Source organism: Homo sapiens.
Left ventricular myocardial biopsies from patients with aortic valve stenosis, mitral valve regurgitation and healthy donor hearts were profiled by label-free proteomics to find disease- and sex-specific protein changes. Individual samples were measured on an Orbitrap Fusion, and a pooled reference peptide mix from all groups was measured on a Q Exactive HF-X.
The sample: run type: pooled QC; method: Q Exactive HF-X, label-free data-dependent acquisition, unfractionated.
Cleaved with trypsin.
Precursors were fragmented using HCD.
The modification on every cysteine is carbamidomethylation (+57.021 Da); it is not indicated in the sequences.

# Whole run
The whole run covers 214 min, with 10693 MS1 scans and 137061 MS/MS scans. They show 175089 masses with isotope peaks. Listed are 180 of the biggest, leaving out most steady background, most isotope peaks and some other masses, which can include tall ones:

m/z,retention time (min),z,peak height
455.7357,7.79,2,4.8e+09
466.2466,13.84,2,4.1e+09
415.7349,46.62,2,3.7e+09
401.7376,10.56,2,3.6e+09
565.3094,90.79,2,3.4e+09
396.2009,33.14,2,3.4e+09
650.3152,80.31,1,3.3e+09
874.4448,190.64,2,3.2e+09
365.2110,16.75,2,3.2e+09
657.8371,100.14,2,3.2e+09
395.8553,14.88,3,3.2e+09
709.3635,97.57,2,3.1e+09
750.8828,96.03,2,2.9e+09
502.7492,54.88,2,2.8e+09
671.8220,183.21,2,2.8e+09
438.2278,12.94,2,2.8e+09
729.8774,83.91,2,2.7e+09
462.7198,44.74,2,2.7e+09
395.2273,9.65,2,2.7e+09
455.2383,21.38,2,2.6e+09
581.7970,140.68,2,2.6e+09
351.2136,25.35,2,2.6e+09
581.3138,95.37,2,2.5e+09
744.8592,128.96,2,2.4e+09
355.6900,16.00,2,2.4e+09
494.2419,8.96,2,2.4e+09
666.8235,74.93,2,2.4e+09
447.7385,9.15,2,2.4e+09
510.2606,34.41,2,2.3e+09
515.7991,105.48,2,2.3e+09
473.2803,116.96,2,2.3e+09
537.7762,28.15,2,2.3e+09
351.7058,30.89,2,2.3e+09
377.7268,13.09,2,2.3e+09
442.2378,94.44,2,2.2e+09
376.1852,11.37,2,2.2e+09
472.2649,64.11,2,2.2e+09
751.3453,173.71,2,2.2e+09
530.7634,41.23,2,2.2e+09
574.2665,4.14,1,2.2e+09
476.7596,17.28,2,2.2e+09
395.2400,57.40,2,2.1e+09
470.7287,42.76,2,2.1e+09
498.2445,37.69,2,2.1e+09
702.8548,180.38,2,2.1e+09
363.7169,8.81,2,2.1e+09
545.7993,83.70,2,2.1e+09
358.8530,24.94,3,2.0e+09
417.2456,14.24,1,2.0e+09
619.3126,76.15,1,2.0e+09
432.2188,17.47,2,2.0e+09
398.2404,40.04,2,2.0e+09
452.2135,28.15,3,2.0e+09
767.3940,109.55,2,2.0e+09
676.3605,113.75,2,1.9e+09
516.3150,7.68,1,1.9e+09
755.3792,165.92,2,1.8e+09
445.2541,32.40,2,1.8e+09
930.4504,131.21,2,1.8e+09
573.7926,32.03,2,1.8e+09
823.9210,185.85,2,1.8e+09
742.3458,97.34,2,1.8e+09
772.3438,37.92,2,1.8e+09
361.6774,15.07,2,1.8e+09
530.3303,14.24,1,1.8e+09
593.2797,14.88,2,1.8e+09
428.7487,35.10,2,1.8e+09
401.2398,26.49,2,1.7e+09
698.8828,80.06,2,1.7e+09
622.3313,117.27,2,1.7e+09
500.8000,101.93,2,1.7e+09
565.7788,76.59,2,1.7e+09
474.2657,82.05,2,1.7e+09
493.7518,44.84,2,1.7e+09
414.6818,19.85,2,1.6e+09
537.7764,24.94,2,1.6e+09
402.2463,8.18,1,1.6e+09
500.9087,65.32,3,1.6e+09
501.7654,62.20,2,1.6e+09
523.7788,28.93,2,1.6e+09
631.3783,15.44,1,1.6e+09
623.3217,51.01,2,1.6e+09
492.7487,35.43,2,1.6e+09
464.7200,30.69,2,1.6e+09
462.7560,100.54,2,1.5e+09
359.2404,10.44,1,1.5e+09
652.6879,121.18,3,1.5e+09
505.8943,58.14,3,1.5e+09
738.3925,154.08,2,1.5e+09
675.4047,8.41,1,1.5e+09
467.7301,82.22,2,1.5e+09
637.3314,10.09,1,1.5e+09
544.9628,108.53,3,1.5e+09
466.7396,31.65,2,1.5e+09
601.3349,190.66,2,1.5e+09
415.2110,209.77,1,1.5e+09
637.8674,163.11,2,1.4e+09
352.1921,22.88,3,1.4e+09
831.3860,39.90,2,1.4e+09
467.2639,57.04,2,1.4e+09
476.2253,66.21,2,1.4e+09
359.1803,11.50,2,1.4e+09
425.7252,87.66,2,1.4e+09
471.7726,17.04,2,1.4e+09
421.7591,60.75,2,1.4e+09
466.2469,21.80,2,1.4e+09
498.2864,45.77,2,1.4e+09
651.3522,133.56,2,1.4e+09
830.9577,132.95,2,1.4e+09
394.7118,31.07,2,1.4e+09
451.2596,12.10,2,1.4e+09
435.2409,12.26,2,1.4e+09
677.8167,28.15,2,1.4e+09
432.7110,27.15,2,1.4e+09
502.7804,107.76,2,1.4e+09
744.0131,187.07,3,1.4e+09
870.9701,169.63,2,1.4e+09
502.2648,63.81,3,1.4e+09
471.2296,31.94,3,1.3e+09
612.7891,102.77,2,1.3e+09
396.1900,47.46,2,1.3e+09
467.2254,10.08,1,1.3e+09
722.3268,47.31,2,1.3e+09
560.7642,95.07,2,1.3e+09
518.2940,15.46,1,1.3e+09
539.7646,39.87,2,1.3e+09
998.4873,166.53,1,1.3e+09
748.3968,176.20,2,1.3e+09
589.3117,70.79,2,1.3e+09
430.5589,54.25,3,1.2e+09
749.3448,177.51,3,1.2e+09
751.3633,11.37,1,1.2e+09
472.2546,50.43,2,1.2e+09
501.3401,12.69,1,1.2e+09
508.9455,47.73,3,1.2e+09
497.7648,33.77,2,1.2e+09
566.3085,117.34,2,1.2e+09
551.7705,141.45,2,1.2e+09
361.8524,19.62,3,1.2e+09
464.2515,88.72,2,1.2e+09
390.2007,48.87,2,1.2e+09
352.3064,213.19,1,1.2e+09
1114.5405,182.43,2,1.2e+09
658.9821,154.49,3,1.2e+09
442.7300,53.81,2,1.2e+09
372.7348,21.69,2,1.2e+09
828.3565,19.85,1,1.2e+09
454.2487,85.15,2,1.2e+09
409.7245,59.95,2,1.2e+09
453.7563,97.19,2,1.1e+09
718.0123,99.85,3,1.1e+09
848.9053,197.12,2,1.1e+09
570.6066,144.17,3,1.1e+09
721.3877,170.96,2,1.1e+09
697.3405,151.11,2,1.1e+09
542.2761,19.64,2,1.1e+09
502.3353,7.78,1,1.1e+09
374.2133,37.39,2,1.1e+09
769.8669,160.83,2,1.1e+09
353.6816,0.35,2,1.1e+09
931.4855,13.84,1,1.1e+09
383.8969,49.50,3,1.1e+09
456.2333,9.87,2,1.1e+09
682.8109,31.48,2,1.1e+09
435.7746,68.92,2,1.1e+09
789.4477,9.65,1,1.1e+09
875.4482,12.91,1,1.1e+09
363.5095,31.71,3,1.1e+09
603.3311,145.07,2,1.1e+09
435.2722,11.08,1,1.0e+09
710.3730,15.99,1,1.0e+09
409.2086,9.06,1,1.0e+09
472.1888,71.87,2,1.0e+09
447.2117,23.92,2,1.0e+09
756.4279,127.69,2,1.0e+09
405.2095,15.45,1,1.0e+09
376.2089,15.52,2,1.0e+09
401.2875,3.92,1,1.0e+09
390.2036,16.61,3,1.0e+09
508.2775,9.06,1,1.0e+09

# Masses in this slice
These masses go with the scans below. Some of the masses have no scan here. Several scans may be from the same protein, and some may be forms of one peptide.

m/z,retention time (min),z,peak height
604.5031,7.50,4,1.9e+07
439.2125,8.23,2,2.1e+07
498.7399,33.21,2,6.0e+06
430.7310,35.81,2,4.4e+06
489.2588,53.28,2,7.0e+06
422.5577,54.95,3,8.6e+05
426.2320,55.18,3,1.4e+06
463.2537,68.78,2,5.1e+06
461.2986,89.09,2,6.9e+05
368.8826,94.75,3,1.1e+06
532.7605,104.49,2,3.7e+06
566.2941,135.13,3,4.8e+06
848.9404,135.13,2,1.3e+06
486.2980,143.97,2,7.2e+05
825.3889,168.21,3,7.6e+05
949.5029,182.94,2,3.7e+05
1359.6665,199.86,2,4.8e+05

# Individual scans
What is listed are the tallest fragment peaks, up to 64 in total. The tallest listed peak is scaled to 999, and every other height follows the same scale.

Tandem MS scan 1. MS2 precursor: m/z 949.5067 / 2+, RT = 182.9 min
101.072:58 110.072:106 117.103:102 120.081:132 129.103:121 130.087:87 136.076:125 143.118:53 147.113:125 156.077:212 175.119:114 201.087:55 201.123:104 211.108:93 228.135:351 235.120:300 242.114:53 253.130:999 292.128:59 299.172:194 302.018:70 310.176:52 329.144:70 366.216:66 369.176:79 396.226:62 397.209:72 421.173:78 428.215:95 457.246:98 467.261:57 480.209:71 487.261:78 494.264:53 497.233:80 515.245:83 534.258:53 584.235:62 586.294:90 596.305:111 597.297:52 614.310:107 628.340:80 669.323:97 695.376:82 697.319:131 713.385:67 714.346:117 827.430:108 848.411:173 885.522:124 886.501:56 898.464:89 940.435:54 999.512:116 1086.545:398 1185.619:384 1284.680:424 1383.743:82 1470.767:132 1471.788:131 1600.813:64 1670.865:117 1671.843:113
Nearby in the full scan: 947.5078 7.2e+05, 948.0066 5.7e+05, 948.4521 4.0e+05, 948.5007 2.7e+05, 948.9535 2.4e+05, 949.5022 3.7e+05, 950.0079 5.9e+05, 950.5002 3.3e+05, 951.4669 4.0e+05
Fragment ions: 147.113 y1, 310.176 y2, 457.246 y3, 586.294 y4, 714.346 y5, 827.430 y6, 898.464 y7, 999.512 y8, 1086.545 y9, 1185.619 y10, 1284.680 y11, 1383.743 y12, 1470.767 y13, 1670.865 y15, 228.135 b2, 299.172 b3, 428.215 b4, 515.245 b5, 614.310 b6, 713.385 b7, 129.103 y1-H2O, 130.087 y1-NH3, 697.319 y5-NH3, 211.108 b2-NH3, 497.233 b5-H2O, 596.305 b6-H2O, 597.297 b6-NH3, 695.376 b7-H2O, 201.087 AE internal, 329.144 QAE internal, 101.072 imm. Q, 120.081 imm. F, 136.076 imm. Y
Peptide candidates:
#1 VQAESVVVSTAIQEFYK, 90%
Source protein: Obscurin (OBSCN, Q5VST9)

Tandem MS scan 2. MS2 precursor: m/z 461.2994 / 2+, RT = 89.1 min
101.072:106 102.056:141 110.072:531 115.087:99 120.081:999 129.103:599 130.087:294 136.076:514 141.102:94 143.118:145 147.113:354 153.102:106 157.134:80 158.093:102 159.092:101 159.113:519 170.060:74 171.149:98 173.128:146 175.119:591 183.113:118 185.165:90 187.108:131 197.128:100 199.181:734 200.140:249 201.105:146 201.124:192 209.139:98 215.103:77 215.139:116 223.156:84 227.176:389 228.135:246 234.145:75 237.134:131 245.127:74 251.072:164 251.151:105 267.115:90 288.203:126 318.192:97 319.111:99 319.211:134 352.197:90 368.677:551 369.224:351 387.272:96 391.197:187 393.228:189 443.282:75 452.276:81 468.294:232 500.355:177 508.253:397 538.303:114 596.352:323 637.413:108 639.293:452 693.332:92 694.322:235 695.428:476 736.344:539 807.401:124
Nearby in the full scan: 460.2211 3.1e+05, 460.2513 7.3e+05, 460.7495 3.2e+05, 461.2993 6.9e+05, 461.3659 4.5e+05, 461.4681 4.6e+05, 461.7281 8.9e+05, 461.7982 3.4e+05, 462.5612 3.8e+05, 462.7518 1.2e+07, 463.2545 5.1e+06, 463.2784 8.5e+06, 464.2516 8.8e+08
Fragment ions: 175.119 y1, 369.224 y3, 468.294 y4, 596.352 y5, 227.176 b2, 158.093 y1-NH3, 352.197 y3-NH3, 199.181 a2, 101.072 imm. Q
Peptide candidates:
#1 ILVQVPPR, 99%
Source protein: Obscurin (OBSCN, Q5VST9)

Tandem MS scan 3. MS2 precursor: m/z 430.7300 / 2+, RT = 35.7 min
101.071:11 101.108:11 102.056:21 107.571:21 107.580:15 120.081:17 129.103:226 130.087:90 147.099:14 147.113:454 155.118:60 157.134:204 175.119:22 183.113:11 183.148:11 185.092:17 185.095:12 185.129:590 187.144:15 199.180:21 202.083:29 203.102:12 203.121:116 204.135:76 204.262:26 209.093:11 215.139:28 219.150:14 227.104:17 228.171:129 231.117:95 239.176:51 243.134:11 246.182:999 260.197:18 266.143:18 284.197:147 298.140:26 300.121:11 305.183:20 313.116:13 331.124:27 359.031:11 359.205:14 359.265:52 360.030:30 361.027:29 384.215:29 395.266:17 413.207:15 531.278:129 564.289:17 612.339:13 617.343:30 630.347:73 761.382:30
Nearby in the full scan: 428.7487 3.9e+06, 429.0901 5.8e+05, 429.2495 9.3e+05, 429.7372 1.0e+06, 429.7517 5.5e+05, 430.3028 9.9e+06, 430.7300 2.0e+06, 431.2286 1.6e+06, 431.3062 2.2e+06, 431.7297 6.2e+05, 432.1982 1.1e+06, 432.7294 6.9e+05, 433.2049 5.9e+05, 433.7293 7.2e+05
Fragment ions: 147.113 y1, 305.183 y3, 531.278 y5, 266.143 y5++, 630.347 y6, 761.382 y7, 231.117 b2, 129.103 y1-H2O, 130.087 y1-NH3, 612.339 y6-H2O, 203.121 a2, 298.140 PEA internal, 101.108 imm. K, 102.056 imm. E
Peptide candidates:
#1 VMVPEASK, 99%
Source protein: Hydroxyacyl-thioester dehydratase type 2, mitochondrial (HTD2, P86397)

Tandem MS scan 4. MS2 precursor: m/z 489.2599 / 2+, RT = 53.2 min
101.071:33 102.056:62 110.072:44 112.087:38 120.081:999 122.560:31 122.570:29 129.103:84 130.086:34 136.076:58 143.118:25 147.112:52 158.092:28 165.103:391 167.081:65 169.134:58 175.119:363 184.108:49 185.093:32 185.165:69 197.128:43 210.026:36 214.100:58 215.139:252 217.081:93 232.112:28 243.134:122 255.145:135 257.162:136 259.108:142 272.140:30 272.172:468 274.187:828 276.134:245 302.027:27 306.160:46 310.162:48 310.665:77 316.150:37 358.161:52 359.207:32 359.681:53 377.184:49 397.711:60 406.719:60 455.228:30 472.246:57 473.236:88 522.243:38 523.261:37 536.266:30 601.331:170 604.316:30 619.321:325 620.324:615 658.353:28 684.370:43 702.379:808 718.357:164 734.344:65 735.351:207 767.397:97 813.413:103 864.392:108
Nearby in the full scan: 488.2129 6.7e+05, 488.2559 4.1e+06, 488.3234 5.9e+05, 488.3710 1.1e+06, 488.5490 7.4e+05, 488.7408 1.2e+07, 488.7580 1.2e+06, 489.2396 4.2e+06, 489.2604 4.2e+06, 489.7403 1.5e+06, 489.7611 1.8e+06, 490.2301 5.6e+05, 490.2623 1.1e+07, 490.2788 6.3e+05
Fragment ions: 175.119 y1, 272.172 y2, 601.331 y5, 702.379 y6, 276.134 b2, 377.184 b3, 158.092 y1-NH3, 255.145 y2-NH3, 684.370 y6-H2O, 813.413 y7-NH3, 406.719 y7-H2O++, 259.108 b2-NH3, 473.236 b4-NH3, 197.128 TL-H2O internal, 215.139 TL internal, 217.081 SE internal, 101.071 imm. Q, 102.056 imm. E, 112.087 imm. R-NH3, 120.081 imm. F
Peptide candidates:
#1 FQTLSEPR, 90%
Source protein: Obscurin (OBSCN, Q5VST9)

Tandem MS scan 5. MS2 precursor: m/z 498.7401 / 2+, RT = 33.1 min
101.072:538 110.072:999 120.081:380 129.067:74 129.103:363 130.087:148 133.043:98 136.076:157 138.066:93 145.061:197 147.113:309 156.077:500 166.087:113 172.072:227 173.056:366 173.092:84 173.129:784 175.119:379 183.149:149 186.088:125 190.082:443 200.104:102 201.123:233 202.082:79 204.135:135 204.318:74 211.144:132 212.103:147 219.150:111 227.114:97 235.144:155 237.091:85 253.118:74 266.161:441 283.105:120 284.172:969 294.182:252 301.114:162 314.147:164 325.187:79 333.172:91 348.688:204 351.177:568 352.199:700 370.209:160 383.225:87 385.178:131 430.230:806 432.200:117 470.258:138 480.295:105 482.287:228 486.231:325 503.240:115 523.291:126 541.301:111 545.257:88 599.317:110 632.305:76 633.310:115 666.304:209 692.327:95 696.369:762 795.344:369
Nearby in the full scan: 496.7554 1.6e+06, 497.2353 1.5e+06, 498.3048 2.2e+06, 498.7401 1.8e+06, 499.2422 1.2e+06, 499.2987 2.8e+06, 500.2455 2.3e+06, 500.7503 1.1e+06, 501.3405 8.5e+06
Fragment ions: 156.077 y1, 227.114 y2, 314.147 y3, 486.231 y5, 599.317 y6, 696.369 y7, 348.688 y7++, 173.056 b2, 301.114 b3, 138.066 y1-H2O, 283.105 b3-H2O, 666.304 b7-NH3, 145.061 a2, 541.301 PLTASA internal, 101.072 imm. Q, 110.072 imm. H
Peptide candidates:
#1 DGQPLTASAH, 99%
Source protein: Obscurin (OBSCN, Q5VST9)

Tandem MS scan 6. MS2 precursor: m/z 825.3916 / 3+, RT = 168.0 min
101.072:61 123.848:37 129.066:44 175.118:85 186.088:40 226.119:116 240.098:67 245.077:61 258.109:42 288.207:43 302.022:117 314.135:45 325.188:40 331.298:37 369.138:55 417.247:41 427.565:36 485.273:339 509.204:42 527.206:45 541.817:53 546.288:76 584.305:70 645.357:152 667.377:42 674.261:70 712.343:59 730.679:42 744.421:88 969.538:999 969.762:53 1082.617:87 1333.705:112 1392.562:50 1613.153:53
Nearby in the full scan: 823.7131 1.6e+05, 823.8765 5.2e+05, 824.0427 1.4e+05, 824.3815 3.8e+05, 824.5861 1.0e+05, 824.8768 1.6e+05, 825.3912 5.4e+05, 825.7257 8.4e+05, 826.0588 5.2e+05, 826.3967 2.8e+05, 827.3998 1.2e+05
Fragment ions: 175.118 y1, 288.207 y2, 417.247 y3, 546.288 y4, 645.357 y5, 744.421 y6, 969.538 y8, 485.273 y8++, 1082.617 y9, 541.817 y9++, 258.109 b2, 674.261 b6, 1392.562 b13, 240.098 b2-H2O, 369.138 b3-H2O, 527.206 b5-H2O, 186.088 GQ internal, 226.119 PQ internal, 245.077 DE internal, 325.188 PQV internal, 101.072 imm. Q
Peptide candidates:
#1 EQEGTESTTDEGQLPQVVEELR, 90%
Source protein: Obscurin (OBSCN, Q5VST9)

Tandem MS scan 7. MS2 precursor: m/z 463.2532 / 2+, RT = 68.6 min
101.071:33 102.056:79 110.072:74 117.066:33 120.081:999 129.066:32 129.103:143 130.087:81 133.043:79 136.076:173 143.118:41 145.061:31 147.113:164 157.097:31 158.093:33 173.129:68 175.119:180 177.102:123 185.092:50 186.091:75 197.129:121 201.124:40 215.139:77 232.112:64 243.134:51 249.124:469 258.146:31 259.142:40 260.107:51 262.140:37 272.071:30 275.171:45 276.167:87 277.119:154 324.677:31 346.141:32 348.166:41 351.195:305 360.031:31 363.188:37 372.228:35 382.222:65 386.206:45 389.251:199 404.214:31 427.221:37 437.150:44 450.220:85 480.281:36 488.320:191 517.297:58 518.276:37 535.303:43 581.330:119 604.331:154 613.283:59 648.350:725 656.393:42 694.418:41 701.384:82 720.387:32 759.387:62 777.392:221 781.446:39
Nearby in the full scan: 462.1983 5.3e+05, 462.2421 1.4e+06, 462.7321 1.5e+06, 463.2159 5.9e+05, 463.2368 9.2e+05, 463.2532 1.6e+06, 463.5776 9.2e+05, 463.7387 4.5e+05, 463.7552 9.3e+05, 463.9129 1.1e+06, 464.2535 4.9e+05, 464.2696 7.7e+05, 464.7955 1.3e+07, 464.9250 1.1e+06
Fragment ions: 147.113 y1, 480.281 y4, 581.330 y5, 694.418 y6, 781.446 y7, 145.061 b2, 129.103 y1-H2O, 130.087 y1-NH3, 382.222 y7-H2O++, 117.066 a2, 120.081 imm. F
Peptide candidates:
#1 GSSITFSVK, 99%
Source protein: Obscurin (OBSCN, Q5VST9)
Further peaks fit a co-eluting peptide: FECVLTR (2+), giving 175.119 y1, 276.167 y2, 277.119 b2, 389.251 y3, 437.150 b3, 488.320 y4, 648.350 y5, 777.392 y6

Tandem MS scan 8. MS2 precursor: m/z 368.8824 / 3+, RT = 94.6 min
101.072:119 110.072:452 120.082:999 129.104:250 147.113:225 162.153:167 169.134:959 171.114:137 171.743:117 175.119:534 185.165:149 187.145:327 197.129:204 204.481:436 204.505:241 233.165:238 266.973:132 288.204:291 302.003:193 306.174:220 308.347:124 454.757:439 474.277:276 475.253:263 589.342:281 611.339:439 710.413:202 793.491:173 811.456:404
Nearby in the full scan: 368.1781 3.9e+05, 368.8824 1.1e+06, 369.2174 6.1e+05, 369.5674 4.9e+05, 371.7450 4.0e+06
Fragment ions: 175.119 y1, 288.204 y2, 474.277 y3, 611.339 y4, 306.174 y4++, 710.413 y5, 811.456 y6, 454.757 y7++, 197.129 b2, 169.134 a2, 110.072 imm. H
Peptide candidates:
#1 PVPTVHWLR, 99%
Source protein: Obscurin (OBSCN, Q5VST9)

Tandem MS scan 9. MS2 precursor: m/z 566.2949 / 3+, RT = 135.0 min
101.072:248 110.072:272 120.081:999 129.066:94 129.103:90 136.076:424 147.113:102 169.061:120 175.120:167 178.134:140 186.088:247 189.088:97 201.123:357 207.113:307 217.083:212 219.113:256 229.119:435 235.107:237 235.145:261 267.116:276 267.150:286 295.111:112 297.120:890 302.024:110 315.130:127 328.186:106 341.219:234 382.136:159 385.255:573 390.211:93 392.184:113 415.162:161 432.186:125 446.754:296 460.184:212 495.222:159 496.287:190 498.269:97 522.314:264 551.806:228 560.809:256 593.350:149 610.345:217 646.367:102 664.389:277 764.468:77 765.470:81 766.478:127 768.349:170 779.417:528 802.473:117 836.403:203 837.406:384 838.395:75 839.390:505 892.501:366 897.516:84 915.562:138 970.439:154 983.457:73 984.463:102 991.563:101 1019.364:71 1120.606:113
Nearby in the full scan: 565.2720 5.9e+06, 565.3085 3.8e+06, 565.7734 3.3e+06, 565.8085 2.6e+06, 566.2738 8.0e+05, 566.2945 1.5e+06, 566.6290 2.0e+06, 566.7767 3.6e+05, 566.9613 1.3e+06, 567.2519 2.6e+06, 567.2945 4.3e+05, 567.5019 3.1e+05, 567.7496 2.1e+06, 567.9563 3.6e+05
Fragment ions: 175.120 y1, 385.255 y3, 522.314 y4, 593.350 y5, 664.389 y6, 779.417 y7, 390.211 y7++, 892.501 y8, 446.754 y8++, 991.563 y9, 496.287 y9++, 1120.606 y10, 560.809 y10++, 610.345 y11++, 315.130 b3, 551.806 y10-H2O++, 169.061 b2-H2O, 297.120 b3-H2O, 460.184 b4-H2O, 186.088 GQ internal, 201.123 VE-CO internal, 229.119 VE internal, 328.186 VEV internal, 392.184 YVE internal, 101.072 imm. Q, 110.072 imm. H, 136.076 imm. Y
Peptide candidates:
#1 EGQYVEVLDAAHPLR, 99%
Source protein: Obscurin (OBSCN, Q5VST9)

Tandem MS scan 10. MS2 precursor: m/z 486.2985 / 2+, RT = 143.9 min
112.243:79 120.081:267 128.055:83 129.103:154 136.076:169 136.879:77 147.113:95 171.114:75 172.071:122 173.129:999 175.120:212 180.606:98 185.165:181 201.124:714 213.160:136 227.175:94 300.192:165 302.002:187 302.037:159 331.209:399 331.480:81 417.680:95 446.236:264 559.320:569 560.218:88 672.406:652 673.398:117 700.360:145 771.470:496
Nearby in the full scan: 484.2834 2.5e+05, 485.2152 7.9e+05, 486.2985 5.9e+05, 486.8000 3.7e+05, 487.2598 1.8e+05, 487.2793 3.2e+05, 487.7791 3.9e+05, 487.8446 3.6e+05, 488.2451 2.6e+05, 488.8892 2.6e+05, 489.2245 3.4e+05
Fragment ions: 175.120 y1, 331.209 y3, 446.236 y4, 559.320 y5, 672.406 y6, 771.470 y7, 201.124 b2, 300.192 b3, 173.129 a2, 185.165 LV-CO internal, 213.160 LV internal, 227.175 LL internal
Peptide candidates:
#1 SLVLLDVGR, 99%
Source protein: Obscurin (OBSCN, Q5VST9)

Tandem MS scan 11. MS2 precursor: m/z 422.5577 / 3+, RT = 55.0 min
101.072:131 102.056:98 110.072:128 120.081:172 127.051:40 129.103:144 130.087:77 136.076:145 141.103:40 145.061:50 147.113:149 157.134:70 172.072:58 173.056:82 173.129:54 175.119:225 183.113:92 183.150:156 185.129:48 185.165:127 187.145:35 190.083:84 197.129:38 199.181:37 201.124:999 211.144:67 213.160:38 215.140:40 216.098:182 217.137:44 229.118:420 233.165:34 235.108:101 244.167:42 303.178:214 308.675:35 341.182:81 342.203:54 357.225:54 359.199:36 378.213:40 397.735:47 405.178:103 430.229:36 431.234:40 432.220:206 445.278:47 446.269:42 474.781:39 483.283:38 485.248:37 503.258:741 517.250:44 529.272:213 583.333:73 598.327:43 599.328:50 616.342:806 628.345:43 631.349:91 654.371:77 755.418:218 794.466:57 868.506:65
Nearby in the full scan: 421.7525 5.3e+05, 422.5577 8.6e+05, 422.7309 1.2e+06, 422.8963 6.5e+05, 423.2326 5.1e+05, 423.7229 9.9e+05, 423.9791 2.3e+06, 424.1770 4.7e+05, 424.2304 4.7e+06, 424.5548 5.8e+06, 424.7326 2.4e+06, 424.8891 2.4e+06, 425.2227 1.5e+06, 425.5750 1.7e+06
Relative to scan 5, this peptide measures about 269.19 Da heavier. Shared peaks include that scan's b2. Shifted by that mass, divided by the ion's charge: that scan's y3 to 583.333 (y5 here), y5 to 755.418 (y7 here), y6 to 868.506 (y8 here), y7++ to 483.283 (y9++ here).
Fragment ions: 175.119 y1, 583.333 y5, 654.371 y6, 755.418 y7, 378.213 y7++, 868.506 y8, 483.283 y9++, 173.056 b2, 145.061 a2, 101.072 imm. Q, 110.072 imm. H
Peptide candidates:
#1 DGQPLTASAHIR, 90%
Source protein: Obscurin (OBSCN, Q5VST9)

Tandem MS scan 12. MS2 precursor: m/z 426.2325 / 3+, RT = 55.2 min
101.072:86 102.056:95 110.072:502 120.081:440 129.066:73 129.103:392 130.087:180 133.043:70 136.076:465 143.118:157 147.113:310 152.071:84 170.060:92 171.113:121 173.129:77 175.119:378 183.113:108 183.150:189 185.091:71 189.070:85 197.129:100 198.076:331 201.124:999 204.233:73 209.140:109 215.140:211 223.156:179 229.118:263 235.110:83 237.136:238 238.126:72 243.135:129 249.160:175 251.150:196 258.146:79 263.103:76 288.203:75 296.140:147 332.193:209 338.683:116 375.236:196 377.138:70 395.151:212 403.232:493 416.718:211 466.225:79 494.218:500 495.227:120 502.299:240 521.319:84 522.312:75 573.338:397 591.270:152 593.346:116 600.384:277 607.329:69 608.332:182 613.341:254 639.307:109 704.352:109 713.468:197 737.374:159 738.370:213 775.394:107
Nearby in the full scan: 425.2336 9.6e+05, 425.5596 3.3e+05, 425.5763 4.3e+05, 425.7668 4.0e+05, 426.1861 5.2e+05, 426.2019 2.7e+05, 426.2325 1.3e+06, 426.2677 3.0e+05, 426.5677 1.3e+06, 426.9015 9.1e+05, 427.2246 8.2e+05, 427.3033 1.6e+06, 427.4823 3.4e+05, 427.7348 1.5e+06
Fragment ions: 147.113 y1, 332.193 y3, 403.232 y4, 502.299 y5, 573.338 y6, 395.151 b3, 198.076 b3++, 494.218 b4, 591.270 b5, 296.140 b5++, 704.352 b6, 775.394 b7, 129.103 y1-H2O, 130.087 y1-NH3, 258.146 y2-NH3, 377.138 b3-H2O, 133.043 a1, 466.225 a4, 101.072 imm. Q, 110.072 imm. H
Peptide candidates:
#1 CPHVPIAVAGQK, 99%
Source protein: Obscurin (OBSCN, Q5VST9)

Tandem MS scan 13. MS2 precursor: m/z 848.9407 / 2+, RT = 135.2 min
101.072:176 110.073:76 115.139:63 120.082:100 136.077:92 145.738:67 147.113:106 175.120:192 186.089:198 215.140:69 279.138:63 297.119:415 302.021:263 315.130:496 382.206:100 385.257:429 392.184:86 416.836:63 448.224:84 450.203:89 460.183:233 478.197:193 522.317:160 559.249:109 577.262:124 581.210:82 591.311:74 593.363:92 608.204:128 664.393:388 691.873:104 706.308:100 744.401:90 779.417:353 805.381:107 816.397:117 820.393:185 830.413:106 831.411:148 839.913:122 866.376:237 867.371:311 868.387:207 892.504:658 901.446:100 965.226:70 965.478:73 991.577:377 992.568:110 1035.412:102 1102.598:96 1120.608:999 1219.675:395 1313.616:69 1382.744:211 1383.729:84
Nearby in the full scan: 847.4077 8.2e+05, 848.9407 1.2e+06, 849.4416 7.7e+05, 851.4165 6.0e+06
The same neutral mass as scan 9, in a different charge state and at about the same time. Recurring here: scan 9's y3, y4, y5, y6, y7, y8, y9 and y10.
Fragment ions: 175.120 y1, 385.257 y3, 522.317 y4, 593.363 y5, 664.393 y6, 779.417 y7, 892.504 y8, 991.577 y9, 1120.608 y10, 1219.675 y11, 1382.744 y12, 691.873 y12++, 315.130 b3, 478.197 b4, 577.262 b5, 706.308 b6, 805.381 b7, 1102.598 y10-H2O, 297.119 b3-H2O, 460.183 b4-H2O, 559.249 b5-H2O, 901.446 b8-NH3, 450.203 a4, 186.089 GQ internal, 392.184 YVE internal, 448.224 GQYV internal, 101.072 imm. Q, 110.073 imm. H, 136.077 imm. Y
Peptide candidates:
#1 EGQYVEVLDAAHPLR, 99%
Source protein: Obscurin (OBSCN, Q5VST9)

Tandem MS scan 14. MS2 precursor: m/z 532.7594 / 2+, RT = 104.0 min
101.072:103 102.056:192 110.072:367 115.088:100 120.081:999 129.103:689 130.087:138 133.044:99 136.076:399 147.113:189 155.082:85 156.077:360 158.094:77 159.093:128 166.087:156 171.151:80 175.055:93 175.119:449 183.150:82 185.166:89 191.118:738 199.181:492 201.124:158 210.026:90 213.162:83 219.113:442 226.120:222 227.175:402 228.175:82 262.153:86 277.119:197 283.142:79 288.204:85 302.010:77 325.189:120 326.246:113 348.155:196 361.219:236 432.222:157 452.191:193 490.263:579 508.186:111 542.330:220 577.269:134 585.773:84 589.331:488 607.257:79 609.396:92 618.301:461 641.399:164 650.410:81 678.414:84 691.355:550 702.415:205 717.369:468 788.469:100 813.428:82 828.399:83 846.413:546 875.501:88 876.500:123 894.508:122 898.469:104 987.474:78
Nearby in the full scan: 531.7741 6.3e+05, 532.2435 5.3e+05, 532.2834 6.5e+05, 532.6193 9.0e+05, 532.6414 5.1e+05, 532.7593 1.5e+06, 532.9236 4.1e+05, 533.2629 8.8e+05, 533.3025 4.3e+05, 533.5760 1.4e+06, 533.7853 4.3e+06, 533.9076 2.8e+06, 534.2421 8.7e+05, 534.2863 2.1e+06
Fragment ions: 175.119 y1, 432.222 y3, 618.301 y4, 717.369 y5, 846.413 y6, 219.113 b2, 348.155 b3, 158.094 y1-NH3, 828.399 y6-H2O, 191.118 a2, 101.072 imm. Q, 102.056 imm. E, 120.081 imm. F, 159.093 imm. W
Peptide candidates:
#1 AFEVWQER, 90%
Source protein: Obscurin (OBSCN, Q5VST9)

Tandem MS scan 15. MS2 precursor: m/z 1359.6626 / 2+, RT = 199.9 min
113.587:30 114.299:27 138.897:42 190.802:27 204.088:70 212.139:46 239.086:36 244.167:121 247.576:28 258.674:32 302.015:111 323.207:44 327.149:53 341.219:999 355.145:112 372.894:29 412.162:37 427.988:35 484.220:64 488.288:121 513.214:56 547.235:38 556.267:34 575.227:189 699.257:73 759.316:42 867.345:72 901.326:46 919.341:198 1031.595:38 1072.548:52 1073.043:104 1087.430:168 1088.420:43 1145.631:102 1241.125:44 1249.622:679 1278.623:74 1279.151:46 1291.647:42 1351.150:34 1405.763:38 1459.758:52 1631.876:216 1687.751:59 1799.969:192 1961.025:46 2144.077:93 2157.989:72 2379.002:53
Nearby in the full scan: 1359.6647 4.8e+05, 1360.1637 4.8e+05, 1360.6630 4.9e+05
Fragment ions: 244.167 y2, 341.219 y3, 488.288 y4, 1031.595 y9, 1145.631 y11, 1405.763 y13, 1631.876 y15, 1799.969 y17, 2144.077 y20, 1072.548 y20++, 1249.622 y23++, 575.227 b5, 759.316 b7, 919.341 b8, 1087.430 b10, 1687.751 b16, 323.207 y3-H2O, 1241.125 y23-NH3++, 901.326 b8-H2O, 547.235 a5, 1351.150 p-NH3++, 355.145 PPC internal, 412.162 GPPC internal, 513.214 PSCPA internal, 699.257 PPCPSC internal, 1073.043 y20++ iso1
Peptide candidates:
#1 YGPPCPSCPAPEFLGGPSVFLFPPK, 90%
Source protein: Immunoglobulin heavy constant gamma 4 (IGHG4, P01861)

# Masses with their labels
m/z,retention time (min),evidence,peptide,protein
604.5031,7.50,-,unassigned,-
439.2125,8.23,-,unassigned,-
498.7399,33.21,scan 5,DGQPLTASAH,OBSCN
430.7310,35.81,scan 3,VMVPEASK,HTD2
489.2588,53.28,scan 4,FQTLSEPR,OBSCN
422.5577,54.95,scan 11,DGQPLTASAHIR,OBSCN
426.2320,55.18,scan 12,CPHVPIAVAGQK,OBSCN
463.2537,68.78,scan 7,GSSITFSVK,OBSCN
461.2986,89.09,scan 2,ILVQVPPR,OBSCN
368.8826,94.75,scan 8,PVPTVHWLR,OBSCN
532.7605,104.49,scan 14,AFEVWQER,OBSCN
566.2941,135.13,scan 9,EGQYVEVLDAAHPLR,OBSCN
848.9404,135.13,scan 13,EGQYVEVLDAAHPLR,OBSCN
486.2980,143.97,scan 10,SLVLLDVGR,OBSCN
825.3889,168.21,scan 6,EQEGTESTTDEGQLPQVVEELR,OBSCN
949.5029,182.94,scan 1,VQAESVVVSTAIQEFYK,OBSCN
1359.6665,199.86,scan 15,YGPPCPSCPAPEFLGGPSVFLFPPK,IGHG4

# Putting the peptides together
- Scans 1, 2, 4, 5, 6, 7, 8, 9, 10, 11, 12, 13 and 14: 12 peptides of Obscurin (OBSCN, Q5VST9). These scans cover residues 5246-5267, 5297-5308, 5385-5393, 5398-5406, 5433-5441, 5625-5639, 5726-5737, 5789-5805, 5968-5975, 6102-6109 and 6154-6161 of its 7968 residues.